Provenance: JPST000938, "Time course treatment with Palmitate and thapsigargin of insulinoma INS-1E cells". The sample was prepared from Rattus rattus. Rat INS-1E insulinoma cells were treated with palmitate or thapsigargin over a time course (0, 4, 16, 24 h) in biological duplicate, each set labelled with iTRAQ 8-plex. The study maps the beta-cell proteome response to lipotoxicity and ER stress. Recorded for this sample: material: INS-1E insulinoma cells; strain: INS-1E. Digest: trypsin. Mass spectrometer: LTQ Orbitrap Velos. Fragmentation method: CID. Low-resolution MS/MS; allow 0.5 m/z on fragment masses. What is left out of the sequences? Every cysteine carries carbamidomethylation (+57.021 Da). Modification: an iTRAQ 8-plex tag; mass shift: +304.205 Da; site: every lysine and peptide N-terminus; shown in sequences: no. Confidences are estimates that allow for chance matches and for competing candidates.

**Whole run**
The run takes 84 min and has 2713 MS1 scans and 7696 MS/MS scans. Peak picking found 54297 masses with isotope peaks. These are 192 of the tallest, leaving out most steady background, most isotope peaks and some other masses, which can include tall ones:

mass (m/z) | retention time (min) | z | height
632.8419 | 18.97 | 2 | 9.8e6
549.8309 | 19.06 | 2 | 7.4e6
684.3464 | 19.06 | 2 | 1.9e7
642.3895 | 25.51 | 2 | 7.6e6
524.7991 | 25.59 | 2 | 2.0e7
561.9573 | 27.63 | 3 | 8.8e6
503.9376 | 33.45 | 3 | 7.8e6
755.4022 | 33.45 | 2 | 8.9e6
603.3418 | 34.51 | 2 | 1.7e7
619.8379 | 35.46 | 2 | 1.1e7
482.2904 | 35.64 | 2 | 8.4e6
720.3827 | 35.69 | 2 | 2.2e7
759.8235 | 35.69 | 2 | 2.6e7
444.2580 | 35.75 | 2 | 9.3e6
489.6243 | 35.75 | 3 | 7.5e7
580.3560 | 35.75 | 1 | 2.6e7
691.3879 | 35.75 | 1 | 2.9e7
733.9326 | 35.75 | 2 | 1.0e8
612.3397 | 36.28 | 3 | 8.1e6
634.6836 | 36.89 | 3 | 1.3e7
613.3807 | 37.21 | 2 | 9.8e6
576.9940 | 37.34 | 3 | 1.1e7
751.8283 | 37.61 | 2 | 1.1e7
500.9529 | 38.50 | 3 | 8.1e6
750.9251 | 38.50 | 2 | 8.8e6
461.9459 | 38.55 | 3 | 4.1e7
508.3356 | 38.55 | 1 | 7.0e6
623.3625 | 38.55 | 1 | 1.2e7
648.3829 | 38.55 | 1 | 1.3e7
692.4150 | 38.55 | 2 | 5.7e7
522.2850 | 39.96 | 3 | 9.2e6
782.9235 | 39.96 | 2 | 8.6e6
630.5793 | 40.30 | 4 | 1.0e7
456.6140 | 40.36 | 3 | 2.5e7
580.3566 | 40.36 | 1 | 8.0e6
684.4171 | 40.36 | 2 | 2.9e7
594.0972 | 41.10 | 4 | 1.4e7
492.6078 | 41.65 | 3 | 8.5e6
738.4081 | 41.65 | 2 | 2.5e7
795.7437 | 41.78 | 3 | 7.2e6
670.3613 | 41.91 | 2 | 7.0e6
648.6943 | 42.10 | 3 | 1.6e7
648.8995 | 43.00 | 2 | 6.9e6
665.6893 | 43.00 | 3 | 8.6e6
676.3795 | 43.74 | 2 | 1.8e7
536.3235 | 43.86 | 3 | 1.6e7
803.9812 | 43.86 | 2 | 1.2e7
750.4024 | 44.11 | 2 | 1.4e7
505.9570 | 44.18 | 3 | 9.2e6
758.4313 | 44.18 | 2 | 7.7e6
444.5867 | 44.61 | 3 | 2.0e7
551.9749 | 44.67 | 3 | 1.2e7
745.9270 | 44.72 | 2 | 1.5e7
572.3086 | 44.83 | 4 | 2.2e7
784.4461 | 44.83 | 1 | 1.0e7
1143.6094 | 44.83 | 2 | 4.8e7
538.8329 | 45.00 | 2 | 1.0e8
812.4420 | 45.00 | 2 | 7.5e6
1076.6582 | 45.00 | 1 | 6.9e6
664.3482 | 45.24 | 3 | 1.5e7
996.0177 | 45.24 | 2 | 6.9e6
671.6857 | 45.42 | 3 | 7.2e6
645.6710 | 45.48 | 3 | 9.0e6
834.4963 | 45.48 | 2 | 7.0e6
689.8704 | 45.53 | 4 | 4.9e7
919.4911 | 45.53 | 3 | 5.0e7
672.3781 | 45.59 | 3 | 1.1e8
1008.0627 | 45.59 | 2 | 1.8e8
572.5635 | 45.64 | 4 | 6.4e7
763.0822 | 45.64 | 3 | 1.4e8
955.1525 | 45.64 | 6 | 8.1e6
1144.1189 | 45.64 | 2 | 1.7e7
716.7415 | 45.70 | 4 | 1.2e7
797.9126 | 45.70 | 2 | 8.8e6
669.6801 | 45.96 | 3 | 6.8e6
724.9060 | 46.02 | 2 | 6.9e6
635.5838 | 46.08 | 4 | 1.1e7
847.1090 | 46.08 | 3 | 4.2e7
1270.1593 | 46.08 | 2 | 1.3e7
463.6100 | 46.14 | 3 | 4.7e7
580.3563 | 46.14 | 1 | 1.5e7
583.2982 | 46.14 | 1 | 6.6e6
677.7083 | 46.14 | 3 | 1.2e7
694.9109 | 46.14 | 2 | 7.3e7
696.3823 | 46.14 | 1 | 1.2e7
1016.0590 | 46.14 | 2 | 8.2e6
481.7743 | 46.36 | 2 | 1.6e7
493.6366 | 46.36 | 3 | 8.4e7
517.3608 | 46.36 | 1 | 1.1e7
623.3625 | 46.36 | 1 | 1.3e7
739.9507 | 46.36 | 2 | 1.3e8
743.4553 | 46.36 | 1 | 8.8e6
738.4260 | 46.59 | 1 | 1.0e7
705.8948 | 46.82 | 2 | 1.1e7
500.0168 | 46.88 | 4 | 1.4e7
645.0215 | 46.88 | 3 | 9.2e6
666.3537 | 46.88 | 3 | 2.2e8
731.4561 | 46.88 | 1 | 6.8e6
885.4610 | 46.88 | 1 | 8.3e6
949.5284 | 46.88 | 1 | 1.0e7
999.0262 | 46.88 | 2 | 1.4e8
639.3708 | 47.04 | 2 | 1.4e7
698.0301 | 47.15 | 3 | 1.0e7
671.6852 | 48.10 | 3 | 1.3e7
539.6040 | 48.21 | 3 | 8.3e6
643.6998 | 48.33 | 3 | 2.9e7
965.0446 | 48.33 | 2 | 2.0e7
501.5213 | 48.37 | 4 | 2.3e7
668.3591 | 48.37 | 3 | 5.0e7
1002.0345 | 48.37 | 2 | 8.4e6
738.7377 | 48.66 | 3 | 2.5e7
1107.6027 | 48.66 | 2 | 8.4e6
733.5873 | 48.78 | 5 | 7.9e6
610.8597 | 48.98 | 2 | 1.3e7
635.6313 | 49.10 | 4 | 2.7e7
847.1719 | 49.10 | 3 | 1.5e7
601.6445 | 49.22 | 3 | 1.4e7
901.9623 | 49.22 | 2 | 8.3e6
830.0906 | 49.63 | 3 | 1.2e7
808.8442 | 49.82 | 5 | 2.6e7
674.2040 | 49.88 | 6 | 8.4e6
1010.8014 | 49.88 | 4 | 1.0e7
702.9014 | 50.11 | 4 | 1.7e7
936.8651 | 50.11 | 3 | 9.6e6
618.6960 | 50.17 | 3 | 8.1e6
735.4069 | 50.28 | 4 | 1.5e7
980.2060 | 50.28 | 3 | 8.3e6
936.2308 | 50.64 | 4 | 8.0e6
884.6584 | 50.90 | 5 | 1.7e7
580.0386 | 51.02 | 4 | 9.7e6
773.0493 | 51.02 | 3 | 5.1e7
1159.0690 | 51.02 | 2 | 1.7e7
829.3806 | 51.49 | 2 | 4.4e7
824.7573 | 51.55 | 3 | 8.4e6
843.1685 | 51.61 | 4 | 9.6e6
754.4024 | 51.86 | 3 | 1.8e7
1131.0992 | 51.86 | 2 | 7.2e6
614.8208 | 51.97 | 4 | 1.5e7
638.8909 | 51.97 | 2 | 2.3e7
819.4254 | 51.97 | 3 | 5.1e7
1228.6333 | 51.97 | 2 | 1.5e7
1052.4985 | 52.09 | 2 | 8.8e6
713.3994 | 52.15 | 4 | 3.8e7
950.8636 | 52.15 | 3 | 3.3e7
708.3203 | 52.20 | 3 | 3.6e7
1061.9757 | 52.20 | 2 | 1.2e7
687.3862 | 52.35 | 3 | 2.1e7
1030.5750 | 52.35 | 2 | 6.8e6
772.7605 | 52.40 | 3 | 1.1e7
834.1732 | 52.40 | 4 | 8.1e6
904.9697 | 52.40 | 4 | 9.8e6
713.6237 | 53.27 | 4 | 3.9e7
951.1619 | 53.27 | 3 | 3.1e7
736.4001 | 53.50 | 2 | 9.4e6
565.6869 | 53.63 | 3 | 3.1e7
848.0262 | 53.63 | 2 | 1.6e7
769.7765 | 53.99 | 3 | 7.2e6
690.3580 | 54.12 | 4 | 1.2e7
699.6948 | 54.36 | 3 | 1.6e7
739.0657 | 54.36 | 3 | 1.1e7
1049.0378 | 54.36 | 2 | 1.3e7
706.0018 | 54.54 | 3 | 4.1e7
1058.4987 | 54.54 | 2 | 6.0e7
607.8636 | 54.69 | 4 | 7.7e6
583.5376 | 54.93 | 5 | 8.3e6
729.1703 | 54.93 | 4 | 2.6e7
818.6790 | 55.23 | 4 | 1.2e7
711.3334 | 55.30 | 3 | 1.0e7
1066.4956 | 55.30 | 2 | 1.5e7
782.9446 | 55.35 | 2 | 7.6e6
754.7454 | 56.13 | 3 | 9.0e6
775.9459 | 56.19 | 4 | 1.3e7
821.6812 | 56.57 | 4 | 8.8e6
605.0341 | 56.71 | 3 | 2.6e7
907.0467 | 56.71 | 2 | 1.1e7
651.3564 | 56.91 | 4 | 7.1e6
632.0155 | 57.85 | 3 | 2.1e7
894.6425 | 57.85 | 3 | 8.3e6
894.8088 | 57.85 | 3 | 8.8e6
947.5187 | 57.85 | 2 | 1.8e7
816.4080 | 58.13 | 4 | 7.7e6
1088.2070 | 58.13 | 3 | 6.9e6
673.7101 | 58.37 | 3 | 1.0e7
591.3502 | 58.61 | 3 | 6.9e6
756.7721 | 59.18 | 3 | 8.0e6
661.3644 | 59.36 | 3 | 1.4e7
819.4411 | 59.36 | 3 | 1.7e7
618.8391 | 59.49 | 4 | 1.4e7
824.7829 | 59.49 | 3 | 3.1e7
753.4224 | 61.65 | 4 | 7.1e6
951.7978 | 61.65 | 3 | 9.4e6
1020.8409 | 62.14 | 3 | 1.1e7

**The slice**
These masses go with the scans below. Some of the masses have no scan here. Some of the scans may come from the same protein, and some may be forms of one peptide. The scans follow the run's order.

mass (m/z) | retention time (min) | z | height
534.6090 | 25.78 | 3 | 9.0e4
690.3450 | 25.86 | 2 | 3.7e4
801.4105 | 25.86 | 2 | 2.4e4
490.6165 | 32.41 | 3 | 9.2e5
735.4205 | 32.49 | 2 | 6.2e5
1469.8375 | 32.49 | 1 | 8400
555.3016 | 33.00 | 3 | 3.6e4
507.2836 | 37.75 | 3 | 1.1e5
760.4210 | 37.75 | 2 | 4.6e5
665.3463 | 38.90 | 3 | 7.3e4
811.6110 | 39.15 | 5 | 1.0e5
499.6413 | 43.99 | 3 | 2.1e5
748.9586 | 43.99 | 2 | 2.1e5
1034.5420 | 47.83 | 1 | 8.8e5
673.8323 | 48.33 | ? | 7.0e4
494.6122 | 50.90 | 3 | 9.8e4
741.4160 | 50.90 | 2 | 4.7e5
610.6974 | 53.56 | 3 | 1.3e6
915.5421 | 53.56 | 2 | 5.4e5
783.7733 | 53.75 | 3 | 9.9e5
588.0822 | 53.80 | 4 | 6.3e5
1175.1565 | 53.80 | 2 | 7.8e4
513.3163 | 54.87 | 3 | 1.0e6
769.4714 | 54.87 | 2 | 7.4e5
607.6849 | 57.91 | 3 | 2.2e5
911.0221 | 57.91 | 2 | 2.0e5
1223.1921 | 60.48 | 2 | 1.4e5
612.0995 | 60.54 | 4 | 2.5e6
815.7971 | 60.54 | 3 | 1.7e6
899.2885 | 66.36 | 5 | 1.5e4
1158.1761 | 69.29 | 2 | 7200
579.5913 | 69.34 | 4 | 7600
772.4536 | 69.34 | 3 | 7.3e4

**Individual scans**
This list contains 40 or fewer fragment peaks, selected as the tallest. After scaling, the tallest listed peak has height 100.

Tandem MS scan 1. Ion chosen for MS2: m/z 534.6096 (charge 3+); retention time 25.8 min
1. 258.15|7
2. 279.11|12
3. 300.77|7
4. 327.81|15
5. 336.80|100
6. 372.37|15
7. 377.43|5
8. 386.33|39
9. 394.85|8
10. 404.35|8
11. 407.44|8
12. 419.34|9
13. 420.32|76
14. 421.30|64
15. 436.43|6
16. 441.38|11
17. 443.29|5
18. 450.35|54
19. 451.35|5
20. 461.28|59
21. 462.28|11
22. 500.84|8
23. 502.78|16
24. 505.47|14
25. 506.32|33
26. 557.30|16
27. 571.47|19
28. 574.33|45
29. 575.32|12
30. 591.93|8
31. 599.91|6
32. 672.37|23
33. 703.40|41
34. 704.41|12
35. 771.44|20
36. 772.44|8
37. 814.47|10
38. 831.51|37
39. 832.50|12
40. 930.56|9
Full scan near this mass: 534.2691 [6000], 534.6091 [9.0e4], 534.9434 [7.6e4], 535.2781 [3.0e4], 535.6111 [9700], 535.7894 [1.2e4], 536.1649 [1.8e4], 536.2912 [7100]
Peak labels: y3+ +TQR = 404.35 | y4+ +G = 461.28 | y5+ +L = 574.33 | y6+ +E = 703.40 | y7+ +Q = 831.51 | y8+ +V = 930.56 | y10++ +HD = 591.93 | y10+++ = 394.85 | b1+ +D = 420.32 | b2+ +H = 557.30 | b3+ +D = 672.37 | b3++ = 336.80 | b4+ +V = 771.44 | b4++ = 386.33 | b5++ +Q = 450.35 | b7++ +EL = 571.47 | b8++ +G = 599.91 | y4-H2O+ = 443.29 | y7-NH3+ = 814.47 | y7-H2O++ = 407.44 | b5-H2O++ = 441.38 | y4+ 13C = 462.28 | y5+ 13C = 575.32 | y6+ 13C = 704.41 | b4+ 13C = 772.44 | y7+ 13C = 832.50
Putative peptide: DHDVQELGTQR (99%)
From: Ribonuclease P protein subunit p29 (Pop4, Q5M882, Rattus norvegicus)

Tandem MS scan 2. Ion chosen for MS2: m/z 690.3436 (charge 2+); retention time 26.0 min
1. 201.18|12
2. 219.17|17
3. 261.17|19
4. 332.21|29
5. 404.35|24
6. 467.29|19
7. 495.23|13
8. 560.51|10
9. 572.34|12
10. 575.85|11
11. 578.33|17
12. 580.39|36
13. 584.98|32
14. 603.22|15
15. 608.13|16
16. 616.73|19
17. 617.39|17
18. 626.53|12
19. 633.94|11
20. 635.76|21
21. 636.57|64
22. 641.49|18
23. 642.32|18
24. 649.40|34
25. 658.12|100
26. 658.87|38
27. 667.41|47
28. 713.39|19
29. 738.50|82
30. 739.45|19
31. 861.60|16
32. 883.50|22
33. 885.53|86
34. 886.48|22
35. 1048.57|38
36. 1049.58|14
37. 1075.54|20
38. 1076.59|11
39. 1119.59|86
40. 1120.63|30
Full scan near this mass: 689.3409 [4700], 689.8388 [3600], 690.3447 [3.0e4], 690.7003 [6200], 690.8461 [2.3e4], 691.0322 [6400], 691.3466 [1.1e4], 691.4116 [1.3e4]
Peak labels: no ion series assigned
Putative peptide: unknown

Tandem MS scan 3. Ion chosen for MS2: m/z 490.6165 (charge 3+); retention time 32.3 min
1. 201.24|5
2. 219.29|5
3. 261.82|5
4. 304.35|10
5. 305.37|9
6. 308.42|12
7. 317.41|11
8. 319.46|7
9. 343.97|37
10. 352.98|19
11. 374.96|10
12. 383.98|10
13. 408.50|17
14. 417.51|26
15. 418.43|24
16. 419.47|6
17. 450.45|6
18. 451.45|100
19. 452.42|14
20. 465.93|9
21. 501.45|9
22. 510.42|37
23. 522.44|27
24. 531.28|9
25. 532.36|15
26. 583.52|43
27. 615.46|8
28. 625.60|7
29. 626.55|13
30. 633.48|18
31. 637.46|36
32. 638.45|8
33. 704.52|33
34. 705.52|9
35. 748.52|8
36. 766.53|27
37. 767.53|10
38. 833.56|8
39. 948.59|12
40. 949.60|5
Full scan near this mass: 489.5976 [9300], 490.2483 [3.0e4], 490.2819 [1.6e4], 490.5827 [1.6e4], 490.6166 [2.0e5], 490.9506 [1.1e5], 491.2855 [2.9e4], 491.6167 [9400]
Peak labels: y1+ +K = 451.45 | y2+ +A = 522.44 | y2++ = 261.82 | y3+ +D = 637.46 | y3++ = 319.46 | y4+ +E = 766.53 | y4++ = 383.98 | b2+ +LN = 532.36 | b3+ +T = 633.48 | b3++ = 317.41 | b4+ +A = 704.52 | b4++ = 352.98 | b5+ +E = 833.56 | b5++ = 417.51 | b6+ +D = 948.59 | b7++ +A = 510.42 | y4-H2O+ = 748.52 | y4-H2O++ = 374.96 | b3-H2O+ = 615.46 | b4-H2O++ = 343.97 | b5-H2O++ = 408.50 | b6-H2O++ = 465.93 | b7-H2O++ = 501.45 | y1+ 13C = 452.42 | y3+ 13C = 638.45 | b4+ 13C = 705.52 | y4+ 13C = 767.53 | b6+ 13C = 949.60
Putative peptide: LNTAEDAK (99%)
From: Ran GTPase-activating protein 1 (Rangap1, A0A0G2K5R3, Rattus norvegicus)

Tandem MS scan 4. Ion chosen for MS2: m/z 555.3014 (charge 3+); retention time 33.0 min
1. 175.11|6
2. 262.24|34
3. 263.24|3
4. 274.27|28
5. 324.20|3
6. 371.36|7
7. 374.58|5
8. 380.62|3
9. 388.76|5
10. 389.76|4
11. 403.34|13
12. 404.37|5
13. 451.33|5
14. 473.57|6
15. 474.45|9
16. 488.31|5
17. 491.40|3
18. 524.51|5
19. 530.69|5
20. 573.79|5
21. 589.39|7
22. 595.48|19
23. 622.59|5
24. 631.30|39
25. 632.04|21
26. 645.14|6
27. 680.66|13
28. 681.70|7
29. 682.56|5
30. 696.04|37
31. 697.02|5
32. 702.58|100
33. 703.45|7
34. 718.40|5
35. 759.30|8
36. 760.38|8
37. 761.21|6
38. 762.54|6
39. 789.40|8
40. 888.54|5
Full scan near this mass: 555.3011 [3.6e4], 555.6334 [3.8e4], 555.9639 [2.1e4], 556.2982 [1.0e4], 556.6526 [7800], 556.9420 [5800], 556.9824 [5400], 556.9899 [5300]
Peak labels: y1+ +R = 175.11 | y2+ +V = 274.27 | y3+ +E = 403.34 | y5+ +AD = 589.39 | y6+ +E = 718.40 | y7+ +A = 789.40 | y8+ +V = 888.54 | b2+ +SV = 491.40 | b9++ = 631.30 | b10++ +E = 696.04 | y3+ 13C = 404.37
Putative peptide: SVREVAEADEVR (99%)
From: Plectin (Plec, P30427, Rattus norvegicus)

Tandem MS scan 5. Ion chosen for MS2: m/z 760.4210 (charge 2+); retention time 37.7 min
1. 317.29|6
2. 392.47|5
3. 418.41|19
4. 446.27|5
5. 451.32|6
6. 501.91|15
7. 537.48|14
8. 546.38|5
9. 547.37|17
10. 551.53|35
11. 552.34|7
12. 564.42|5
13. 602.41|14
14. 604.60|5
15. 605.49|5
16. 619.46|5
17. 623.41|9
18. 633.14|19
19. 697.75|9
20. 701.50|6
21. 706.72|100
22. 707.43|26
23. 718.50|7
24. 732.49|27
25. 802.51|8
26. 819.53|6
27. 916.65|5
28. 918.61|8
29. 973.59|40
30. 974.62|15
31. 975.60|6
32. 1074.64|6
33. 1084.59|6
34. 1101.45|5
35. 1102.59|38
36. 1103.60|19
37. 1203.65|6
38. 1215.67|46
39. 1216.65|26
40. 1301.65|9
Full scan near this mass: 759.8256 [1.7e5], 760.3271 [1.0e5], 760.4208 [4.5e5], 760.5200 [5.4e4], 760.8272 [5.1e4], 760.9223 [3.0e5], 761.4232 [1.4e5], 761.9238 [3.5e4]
Peak labels: y3+ +AAR = 317.29 | y4+ +E = 446.27 | y6+ +GV = 602.41 | y9+ +NTV = 916.65 | y10+ +G = 973.59 | y11+ +E = 1102.59 | b1+ +L = 418.41 | b2+ +E = 547.37 | b3+ +G = 604.60 | b4+ +N = 718.50 | b5+ +T = 819.53 | b6+ +V = 918.61 | b7+ +G = 975.60 | b8+ +V = 1074.64 | b9+ +E = 1203.65 | y11-H2O+ = 1084.59 | y10+ 13C = 974.62 | y11+ 13C = 1103.60
Putative peptide: LEGNTVGVEAAR (99%)
From: Ran GTPase-activating protein 1 (Rangap1, A0A0G2K5R3, Rattus norvegicus)

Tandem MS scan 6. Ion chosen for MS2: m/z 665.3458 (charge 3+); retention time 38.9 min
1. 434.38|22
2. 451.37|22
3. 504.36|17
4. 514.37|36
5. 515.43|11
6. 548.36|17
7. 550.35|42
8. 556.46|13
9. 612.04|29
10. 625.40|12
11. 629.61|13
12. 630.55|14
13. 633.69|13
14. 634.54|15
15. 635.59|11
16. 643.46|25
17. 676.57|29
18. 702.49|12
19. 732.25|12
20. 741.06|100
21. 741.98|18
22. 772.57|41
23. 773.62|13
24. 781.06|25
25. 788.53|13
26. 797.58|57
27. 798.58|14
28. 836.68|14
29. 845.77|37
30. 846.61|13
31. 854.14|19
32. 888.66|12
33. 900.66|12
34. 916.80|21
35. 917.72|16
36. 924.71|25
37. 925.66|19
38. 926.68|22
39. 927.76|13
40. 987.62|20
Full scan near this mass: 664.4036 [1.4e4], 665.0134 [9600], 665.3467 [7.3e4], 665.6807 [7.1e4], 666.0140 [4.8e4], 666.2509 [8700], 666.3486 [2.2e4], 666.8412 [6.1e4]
Peak labels: y4+ = 514.37 | y5+ +E = 643.46 | y6+ +E = 772.57 | y7+ +Q = 900.66 | y8+ +S = 987.62 | y12++ = 781.06 | b1+ +E = 434.38 | b5++ = 504.36 | b7++ +SQ = 612.04 | b8++ +E = 676.57 | b9++ +E = 741.06 | b10++ +L = 797.58 | b11++ +L = 854.14 | y4+ 13C = 515.43 | y6+ 13C = 773.62
Putative peptide: ERECQSQEELLLR (99%)
From: Rho guanine nucleotide exchange factor 28 (Arhgef28, P0C6P5, Rattus norvegicus)

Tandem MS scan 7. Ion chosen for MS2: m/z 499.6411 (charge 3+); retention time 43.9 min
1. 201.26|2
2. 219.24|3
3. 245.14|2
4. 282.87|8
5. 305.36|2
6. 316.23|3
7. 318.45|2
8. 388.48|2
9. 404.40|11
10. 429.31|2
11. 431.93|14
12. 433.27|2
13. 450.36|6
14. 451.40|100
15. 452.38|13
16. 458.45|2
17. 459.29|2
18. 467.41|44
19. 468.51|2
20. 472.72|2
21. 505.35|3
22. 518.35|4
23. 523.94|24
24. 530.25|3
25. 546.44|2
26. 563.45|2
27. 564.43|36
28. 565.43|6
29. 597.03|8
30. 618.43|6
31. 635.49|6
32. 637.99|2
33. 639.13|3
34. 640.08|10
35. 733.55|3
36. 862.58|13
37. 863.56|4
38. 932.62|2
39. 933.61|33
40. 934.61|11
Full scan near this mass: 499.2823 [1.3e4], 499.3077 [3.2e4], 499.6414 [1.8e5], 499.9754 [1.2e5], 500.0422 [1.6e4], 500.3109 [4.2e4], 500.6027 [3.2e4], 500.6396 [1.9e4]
Peak labels: y1+ +K = 451.40 | y2+ +I = 564.43 | y2++ = 282.87 | y3+ +A = 635.49 | b1+ +V = 404.40 | b2+ +T = 505.35 | b4+ +LD = 733.55 | b5+ +E = 862.58 | b5++ = 431.93 | b6+ +A = 933.61 | b6++ = 467.41 | b7++ +I = 523.94 | y2-H2O+ = 546.44 | b6-H2O++ = 458.45 | y1+ 13C = 452.38 | y2+ 13C = 565.43 | b5+ 13C = 863.56 | b6+ 13C = 934.61
Putative peptide: VTLDEAIK (99%)
From: V-type proton ATPase subunit D (Atp6v1d, A0A8I6A161, Rattus norvegicus)

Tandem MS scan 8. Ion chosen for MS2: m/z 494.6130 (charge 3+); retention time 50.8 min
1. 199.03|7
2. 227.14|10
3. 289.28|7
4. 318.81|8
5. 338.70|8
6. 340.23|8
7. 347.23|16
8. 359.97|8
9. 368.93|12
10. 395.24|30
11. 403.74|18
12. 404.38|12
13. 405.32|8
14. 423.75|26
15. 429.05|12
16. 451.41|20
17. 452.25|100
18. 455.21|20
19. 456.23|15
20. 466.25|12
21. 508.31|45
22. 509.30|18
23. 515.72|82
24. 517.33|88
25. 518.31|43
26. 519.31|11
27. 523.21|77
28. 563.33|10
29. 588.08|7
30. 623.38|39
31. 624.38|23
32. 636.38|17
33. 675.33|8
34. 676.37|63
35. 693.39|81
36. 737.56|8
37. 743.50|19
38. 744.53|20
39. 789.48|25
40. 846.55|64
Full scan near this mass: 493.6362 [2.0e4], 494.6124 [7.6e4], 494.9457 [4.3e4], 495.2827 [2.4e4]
Peak labels: y2+ +NR = 289.28 | y3+ +Y = 452.25 | y4+ +A = 523.21 | y5+ +I = 636.38 | y5++ = 318.81 | y6+ +G = 693.39 | y6++ = 347.23 | y7++ +I = 403.74 | b2+ +EE = 563.33 | b3+ +L = 676.37 | b4+ +I = 789.48 | b5+ +G = 846.55 | b5++ = 423.75 | b7++ +IA = 515.72
Putative peptide: EELIGIAYNR (99%)
From: FERM domain containing kindlin 2 (Fermt2, A0A8I6G699, Rattus norvegicus)

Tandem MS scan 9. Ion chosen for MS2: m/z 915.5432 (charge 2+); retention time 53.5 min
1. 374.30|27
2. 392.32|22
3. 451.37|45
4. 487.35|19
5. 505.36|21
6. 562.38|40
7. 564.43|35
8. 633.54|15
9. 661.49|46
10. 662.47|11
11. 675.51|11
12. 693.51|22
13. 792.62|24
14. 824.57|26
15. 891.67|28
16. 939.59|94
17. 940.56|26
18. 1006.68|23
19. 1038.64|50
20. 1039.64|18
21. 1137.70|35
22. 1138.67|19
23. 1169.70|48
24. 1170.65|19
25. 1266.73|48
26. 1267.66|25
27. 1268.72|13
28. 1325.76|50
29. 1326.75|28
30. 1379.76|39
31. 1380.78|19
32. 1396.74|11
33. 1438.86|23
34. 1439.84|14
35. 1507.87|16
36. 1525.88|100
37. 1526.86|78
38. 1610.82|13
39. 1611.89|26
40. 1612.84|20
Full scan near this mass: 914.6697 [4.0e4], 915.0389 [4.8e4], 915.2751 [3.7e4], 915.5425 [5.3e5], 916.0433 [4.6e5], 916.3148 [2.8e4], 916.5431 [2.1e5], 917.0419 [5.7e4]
Peak labels: y1+ +K = 451.37 | y2+ +L = 564.43 | y3+ +E = 693.51 | y4+ +V = 792.62 | y5+ +V = 891.67 | y6+ +D = 1006.68 | y7+ +Y = 1169.70 | y9+ +GV = 1325.76 | y10+ +I = 1438.86 | b1+ +S = 392.32 | b2+ +I = 505.36 | b3+ +G = 562.38 | b4+ +V = 661.49 | b5+ +Y = 824.57 | b6+ +D = 939.59 | b7+ +V = 1038.64 | b8+ +V = 1137.70 | b9+ +E = 1266.73 | b10+ +L = 1379.76 | y3-H2O+ = 675.51 | b2-H2O+ = 487.35 | a4+ = 633.54 | b4+ 13C = 662.47 | b6+ 13C = 940.56 | b7+ 13C = 1039.64 | b8+ 13C = 1138.67 | y7+ 13C = 1170.65 | b9+ 13C = 1267.66 | y9+ 13C = 1326.75 | b10+ 13C = 1380.78 | y10+ 13C = 1439.84
Putative peptide: SIGVYDVVELK (99%)
From: Cleavage and polyadenylation specificity factor subunit 7 (Cpsf7, Q5XI29, Rattus norvegicus)

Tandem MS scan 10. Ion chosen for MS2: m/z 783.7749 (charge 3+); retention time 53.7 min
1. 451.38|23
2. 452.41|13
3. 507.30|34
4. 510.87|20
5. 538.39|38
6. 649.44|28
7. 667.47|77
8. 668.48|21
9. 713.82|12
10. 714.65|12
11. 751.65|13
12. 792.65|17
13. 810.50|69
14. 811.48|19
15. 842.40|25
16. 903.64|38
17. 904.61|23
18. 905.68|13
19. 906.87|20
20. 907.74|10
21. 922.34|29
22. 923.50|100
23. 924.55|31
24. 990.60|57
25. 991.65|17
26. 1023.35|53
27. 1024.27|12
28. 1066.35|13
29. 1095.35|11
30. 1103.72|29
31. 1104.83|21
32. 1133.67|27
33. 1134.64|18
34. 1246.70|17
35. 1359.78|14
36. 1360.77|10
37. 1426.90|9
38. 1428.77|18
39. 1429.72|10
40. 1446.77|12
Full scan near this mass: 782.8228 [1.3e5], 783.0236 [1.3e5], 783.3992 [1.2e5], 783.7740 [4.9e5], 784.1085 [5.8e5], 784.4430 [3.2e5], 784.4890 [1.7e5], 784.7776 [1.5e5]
Peak labels: y1+ +K = 451.38 | y2+ +S = 538.39 | y3+ +E = 667.47 | y5+ +HV = 903.64 | y6+ +S = 990.60 | y7+ +L = 1103.72 | y10+ +PLL = 1426.90 | y10++ = 713.82 | y14++ = 922.34 | b2+ +SD = 507.30 | b5+ +TSD = 810.50 | b6+ +I = 923.50 | b7++ +P = 510.87 | b8+ +L = 1133.67 | b9+ +L = 1246.70 | b10+ +L = 1359.78 | b11+ +S = 1446.77 | b12++ +H = 792.65 | b13++ +V = 842.40 | b14++ +E = 906.87 | y3-H2O+ = 649.44 | y3+ 13C = 668.48 | b5+ 13C = 811.48 | y5+ 13C = 904.61 | b6+ 13C = 924.55 | y6+ 13C = 991.65 | y7+ 13C = 1104.83 | b8+ 13C = 1134.64 | b10+ 13C = 1360.77
Putative peptide: SDTSDIPLLLSHVESK (99%)
From: Family with sequence similarity 98, member B (Fam98b, D4AE02, Rattus norvegicus)

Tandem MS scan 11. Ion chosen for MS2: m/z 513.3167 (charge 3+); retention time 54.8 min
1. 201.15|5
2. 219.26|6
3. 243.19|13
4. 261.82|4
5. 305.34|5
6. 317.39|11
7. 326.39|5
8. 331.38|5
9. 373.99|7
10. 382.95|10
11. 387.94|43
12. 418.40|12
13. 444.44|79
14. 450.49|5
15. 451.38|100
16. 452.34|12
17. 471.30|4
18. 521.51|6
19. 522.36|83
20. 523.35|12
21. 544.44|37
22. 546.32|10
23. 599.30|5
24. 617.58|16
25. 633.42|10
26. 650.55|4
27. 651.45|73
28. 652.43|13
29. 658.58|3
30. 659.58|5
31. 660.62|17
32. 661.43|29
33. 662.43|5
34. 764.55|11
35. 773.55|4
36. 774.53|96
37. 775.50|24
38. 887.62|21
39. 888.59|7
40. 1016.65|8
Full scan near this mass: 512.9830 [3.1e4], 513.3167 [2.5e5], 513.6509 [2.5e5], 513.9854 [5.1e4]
Peak labels: y1+ +K = 451.38 | y2+ +A = 522.36 | y2++ = 261.82 | y3+ +E = 651.45 | y3++ = 326.39 | y4+ +L = 764.55 | y4++ = 382.95 | b1+ +L = 418.40 | b2+ +Q = 546.32 | b3+ +D = 661.43 | b4+ +L = 774.53 | b4++ = 387.94 | b5+ +L = 887.62 | b5++ = 444.44 | b6+ +E = 1016.65 | b7++ +A = 544.44 | y4-H2O++ = 373.99 | a3+ or y3-H2O+ = 633.42 | y1+ 13C = 452.34 | y2+ 13C = 523.35 | y3+ 13C = 652.43 | b3+ 13C = 662.43 | b4+ 13C = 775.50 | b5+ 13C = 888.59
Putative peptide: LQDLLEAK (99%)
From: Cellular inhibitor of PP2A (Cip2a, D3ZF50, Rattus norvegicus)

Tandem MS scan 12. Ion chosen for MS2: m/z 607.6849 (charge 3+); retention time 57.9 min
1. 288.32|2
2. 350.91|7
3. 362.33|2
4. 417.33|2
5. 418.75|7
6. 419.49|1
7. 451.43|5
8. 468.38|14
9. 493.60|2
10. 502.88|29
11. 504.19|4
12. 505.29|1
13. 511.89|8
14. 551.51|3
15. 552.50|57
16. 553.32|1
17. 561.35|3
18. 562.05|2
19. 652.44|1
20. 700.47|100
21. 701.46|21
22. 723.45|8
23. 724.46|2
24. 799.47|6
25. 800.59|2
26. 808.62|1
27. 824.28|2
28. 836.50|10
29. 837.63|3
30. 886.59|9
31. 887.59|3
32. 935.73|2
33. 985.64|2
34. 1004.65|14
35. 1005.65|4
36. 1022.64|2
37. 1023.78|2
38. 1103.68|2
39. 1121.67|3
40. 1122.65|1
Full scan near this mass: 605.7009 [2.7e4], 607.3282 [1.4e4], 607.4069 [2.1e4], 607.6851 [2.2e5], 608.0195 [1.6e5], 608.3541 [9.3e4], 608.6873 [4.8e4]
Peak labels: y3+ +EIR = 417.33 | y4+ +S = 504.19 | y6+ +PV = 700.47 | y6++ = 350.91 | y7+ +V = 799.47 | y8+ +S = 886.59 | y9+ +V = 985.64 | y9++ = 493.60 | b3+ +EAF = 652.44 | b4+ +A = 723.45 | b5+ +I = 836.50 | b5++ = 418.75 | b6++ +V = 468.38 | b7+ +S = 1022.64 | b7++ = 511.89 | b8+ +V = 1121.67 | b8++ = 561.35 | b13++ = 824.28 | b7-H2O+ = 1004.65 | b7-H2O++ = 502.88 | b8-H2O+ = 1103.68 | b8-H2O++ = 552.50 | y6+ 13C = 701.46 | b4+ 13C = 724.46 | y7+ 13C = 800.59 | b5+ 13C = 837.63 | y8+ 13C = 887.59 | b7-H2O+ 13C = 1005.65 | b7+ 13C = 1023.78 | b8+ 13C = 1122.65
Putative peptide: EAFAIVSVPVSEIR (99%)
From: Inositol 1,4,5-trisphosphate-gated calcium channel ITPR3 (Itpr3, Q63269, Rattus norvegicus)

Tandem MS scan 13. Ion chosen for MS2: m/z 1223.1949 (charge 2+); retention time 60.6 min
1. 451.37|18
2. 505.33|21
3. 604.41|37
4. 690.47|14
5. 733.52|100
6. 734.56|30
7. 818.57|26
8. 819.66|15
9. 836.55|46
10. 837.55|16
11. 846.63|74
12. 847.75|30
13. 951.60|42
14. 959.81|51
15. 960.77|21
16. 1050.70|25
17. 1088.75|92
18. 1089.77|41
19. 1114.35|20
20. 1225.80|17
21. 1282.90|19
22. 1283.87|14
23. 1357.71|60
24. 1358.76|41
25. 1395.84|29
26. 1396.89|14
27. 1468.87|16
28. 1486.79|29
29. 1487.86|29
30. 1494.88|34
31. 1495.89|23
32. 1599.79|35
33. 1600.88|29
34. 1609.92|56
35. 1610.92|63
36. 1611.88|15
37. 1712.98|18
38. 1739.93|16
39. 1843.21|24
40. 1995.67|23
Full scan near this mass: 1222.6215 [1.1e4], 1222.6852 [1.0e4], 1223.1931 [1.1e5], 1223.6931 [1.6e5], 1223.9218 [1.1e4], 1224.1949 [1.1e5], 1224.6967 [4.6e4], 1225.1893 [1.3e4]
Peak labels: y1+ +K = 451.37 | y4+ +EQQ = 836.55 | y5+ +D = 951.60 | y6+ +V = 1050.70 | y9+ +HGL = 1357.71 | y10+ +E = 1486.79 | y11+ +I = 1599.79 | y12+ +I = 1712.98 | b2+ +SL = 505.33 | b3+ +V = 604.41 | b4+ +E = 733.52 | b5+ +I = 846.63 | b6+ +I = 959.81 | b7+ +E = 1088.75 | b8+ +H = 1225.80 | b9+ +G = 1282.90 | b10+ +L = 1395.84 | b11+ +V = 1494.88 | b12+ +D = 1609.92 | y3-NH3+ = 690.47 | y10-H2O+ = 1468.87 | a5+ = 818.57 | b4+ 13C = 734.56 | y4+ 13C = 837.55 | b5+ 13C = 847.75 | b6+ 13C = 960.77 | b7+ 13C = 1089.77 | b9+ 13C = 1283.87 | y9+ 13C = 1358.76 | b10+ 13C = 1396.89 | y10+ 13C = 1487.86 | b11+ 13C = 1495.89 | y11+ 13C = 1600.88 | b12+ 13C = 1610.92
Putative peptide: SLVEIIEHGLVDEQQK (99%)
From: Splicing factor 3B subunit 1 (Sf3b1, G3V7T6, Rattus norvegicus)

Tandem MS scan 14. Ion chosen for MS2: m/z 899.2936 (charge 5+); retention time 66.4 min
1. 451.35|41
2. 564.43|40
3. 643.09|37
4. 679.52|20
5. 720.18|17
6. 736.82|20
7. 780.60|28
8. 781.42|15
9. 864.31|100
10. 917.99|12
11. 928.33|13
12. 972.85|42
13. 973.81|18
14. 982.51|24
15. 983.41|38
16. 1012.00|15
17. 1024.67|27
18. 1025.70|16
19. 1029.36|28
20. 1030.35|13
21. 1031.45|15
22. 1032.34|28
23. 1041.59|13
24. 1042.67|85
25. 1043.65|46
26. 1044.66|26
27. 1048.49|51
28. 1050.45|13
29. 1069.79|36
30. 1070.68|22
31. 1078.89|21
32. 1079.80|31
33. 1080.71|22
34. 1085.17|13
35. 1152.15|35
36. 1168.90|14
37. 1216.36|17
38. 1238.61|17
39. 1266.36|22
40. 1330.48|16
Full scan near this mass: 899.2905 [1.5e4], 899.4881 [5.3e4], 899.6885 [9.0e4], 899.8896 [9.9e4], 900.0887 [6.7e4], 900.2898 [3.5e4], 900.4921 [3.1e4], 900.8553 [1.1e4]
Peak labels: y1+ +K = 451.35 | y2+ +L = 564.43 | b6++ = 643.09 | b13++ = 972.85 | b14++ +L = 1029.36 | b15++ +T = 1079.80 | b17++ +CL = 1216.36 | b19++ +VE = 1330.48 | b20+++ or y12++ = 1031.45
Putative peptide: GVYEKVGEATETALTCLVEKMNVFDTELK selected as M+1 (75%) / GVYEKVGEATETALTCLVEKMN(+0.98)VFDTELK (15%)
The 1 Da shift has two readings: isotope or deamidation.
From: Sarcoplasmic/endoplasmic reticulum calcium ATPase 2 (Atp2a2, P11507, Rattus norvegicus)

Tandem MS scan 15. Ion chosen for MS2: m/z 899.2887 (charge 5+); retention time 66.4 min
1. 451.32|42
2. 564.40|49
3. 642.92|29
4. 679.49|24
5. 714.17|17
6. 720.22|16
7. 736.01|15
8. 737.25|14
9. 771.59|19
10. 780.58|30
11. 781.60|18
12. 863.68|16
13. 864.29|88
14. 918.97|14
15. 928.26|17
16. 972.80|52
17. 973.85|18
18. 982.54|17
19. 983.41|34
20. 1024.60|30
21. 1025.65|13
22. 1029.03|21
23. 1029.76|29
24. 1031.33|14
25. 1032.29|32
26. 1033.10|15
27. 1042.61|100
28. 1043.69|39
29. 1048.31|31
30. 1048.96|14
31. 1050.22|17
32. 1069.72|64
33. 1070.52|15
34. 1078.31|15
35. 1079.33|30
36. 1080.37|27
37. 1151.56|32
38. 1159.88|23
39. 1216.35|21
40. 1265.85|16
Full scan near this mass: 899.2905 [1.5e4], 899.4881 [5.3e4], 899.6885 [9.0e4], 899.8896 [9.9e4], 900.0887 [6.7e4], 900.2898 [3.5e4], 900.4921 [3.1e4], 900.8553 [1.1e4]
Peak labels: y1+ +K = 451.32 | y2+ +L = 564.40 | b6++ = 642.92 | b8++ +GE = 736.01 | b9++ +A = 771.59 | b13++ = 972.80 | b14++ +L = 1029.03 | b16++ +TC = 1159.88 | b17++ +L = 1216.35 | b18++ +V = 1265.85
Putative peptide: GVYEKVGEATETALTCLVEKMN(+0.98)VFDTELK (70%) / GVYEKVGEATETALTCLVEKMNVFDTELK selected as M+1 (15%)
The 1 Da shift has two readings: isotope or deamidation.
From: Sarcoplasmic/endoplasmic reticulum calcium ATPase 2 (Atp2a2, P11507, Rattus norvegicus)

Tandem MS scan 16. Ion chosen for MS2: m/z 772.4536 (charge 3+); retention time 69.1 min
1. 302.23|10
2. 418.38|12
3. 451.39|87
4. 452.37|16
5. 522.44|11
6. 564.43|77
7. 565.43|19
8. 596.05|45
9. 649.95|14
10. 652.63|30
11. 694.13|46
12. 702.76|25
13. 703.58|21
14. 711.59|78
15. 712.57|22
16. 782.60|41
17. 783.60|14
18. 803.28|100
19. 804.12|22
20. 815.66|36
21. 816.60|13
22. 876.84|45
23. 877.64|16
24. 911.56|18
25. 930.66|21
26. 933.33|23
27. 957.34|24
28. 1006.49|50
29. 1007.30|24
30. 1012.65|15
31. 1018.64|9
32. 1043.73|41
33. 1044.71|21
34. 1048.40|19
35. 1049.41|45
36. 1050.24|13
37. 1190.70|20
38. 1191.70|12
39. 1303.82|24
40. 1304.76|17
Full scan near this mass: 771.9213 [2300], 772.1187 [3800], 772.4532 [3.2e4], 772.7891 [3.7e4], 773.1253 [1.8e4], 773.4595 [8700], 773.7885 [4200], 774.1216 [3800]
Peak labels: y1+ +K = 451.39 | y2+ +L = 564.43 | y3+ +F = 711.59 | y4+ +A = 782.60 | y5+ +E = 911.56 | y6+ +T = 1012.65 | b1+ +I = 418.38 | b5+ = 815.66 | b6+ +D = 930.66 | b7+ +I = 1043.73 | b7++ = 522.44 | b8+ +M(+15.99) = 1190.70 | b8++ = 596.05 | b9+ +I = 1303.82 | b9++ = 652.63 | b12++ +TEA = 803.28 | b13++ +F = 876.84 | b14++ +L = 933.33 | y1+ 13C = 452.37 | y2+ 13C = 565.43 | y3+ 13C = 712.57 | y4+ 13C = 783.60 | b5+ 13C = 816.60 | b7+ 13C = 1044.71 | b8+ 13C = 1191.70 | b9+ 13C = 1304.76
Putative peptide: IGNLIDIM(+15.99)ITEAFLK (99%)
From: Deoxynucleoside triphosphate triphosphohydrolase SAMHD1 (Samhd1, D3Z898, Rattus norvegicus)

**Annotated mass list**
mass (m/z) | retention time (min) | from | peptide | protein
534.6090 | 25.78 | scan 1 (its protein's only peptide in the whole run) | DHDVQELGTQR | Pop4 (rests on one peptide)
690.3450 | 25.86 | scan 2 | unlabelled | -
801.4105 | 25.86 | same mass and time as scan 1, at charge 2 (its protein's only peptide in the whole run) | DHDVQELGTQR | Pop4 (rests on one peptide)
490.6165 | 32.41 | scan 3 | LNTAEDAK | Rangap1
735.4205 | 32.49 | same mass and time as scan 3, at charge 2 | LNTAEDAK | Rangap1
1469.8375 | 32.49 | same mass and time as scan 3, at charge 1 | LNTAEDAK | Rangap1
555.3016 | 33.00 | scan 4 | SVREVAEADEVR | Plec
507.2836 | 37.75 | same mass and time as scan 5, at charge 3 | LEGNTVGVEAAR | Rangap1
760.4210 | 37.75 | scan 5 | LEGNTVGVEAAR | Rangap1
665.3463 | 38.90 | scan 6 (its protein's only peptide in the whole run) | ERECQSQEELLLR | Arhgef28 (rests on one peptide)
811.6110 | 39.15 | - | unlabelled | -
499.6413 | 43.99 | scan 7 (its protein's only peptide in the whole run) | VTLDEAIK | Atp6v1d (rests on one peptide)
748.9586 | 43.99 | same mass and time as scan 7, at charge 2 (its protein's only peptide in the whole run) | VTLDEAIK | Atp6v1d (rests on one peptide)
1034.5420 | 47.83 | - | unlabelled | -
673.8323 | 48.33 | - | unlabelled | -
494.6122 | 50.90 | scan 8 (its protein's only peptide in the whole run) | EELIGIAYNR | Fermt2 (rests on one peptide)
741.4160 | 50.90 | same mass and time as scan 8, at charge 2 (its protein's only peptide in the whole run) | EELIGIAYNR | Fermt2 (rests on one peptide)
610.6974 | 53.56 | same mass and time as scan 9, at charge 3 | SIGVYDVVELK | Cpsf7
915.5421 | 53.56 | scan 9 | SIGVYDVVELK | Cpsf7
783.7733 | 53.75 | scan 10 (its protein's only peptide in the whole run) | SDTSDIPLLLSHVESK | Fam98b (rests on one peptide)
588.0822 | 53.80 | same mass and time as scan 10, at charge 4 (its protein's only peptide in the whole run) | SDTSDIPLLLSHVESK | Fam98b (rests on one peptide)
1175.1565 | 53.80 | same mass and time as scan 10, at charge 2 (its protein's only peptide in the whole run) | SDTSDIPLLLSHVESK | Fam98b (rests on one peptide)
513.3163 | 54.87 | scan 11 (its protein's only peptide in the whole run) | LQDLLEAK | Cip2a (rests on one peptide)
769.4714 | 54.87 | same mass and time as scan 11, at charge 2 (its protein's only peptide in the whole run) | LQDLLEAK | Cip2a (rests on one peptide)
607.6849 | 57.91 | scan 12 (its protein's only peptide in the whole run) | EAFAIVSVPVSEIR | Itpr3 (rests on one peptide)
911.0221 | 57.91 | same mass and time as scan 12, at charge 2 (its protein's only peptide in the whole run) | EAFAIVSVPVSEIR | Itpr3 (rests on one peptide)
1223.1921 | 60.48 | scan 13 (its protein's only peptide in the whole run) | SLVEIIEHGLVDEQQK | Sf3b1 (rests on one peptide)
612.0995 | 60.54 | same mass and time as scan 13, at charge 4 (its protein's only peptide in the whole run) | SLVEIIEHGLVDEQQK | Sf3b1 (rests on one peptide)
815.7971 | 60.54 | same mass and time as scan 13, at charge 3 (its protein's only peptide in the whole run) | SLVEIIEHGLVDEQQK | Sf3b1 (rests on one peptide)
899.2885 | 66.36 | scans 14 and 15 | GVYEKVGEATETALTCLVEKMNVFDTELK selected as M+1 (uncertain) | Atp2a2
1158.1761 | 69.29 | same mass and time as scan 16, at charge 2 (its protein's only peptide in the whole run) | IGNLIDIM(+15.99)ITEAFLK | Samhd1 (rests on one peptide)
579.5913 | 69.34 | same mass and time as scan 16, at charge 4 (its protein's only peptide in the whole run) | IGNLIDIM(+15.99)ITEAFLK | Samhd1 (rests on one peptide)
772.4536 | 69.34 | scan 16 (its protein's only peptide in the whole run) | IGNLIDIM(+15.99)ITEAFLK | Samhd1 (rests on one peptide)

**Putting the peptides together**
- Scans 3 and 5: 2 peptides of Ran GTPase-activating protein 1 (Rangap1, A0A0G2K5R3, Rattus norvegicus). These scans cover residues 80-87 and 104-115 of its 634 residues.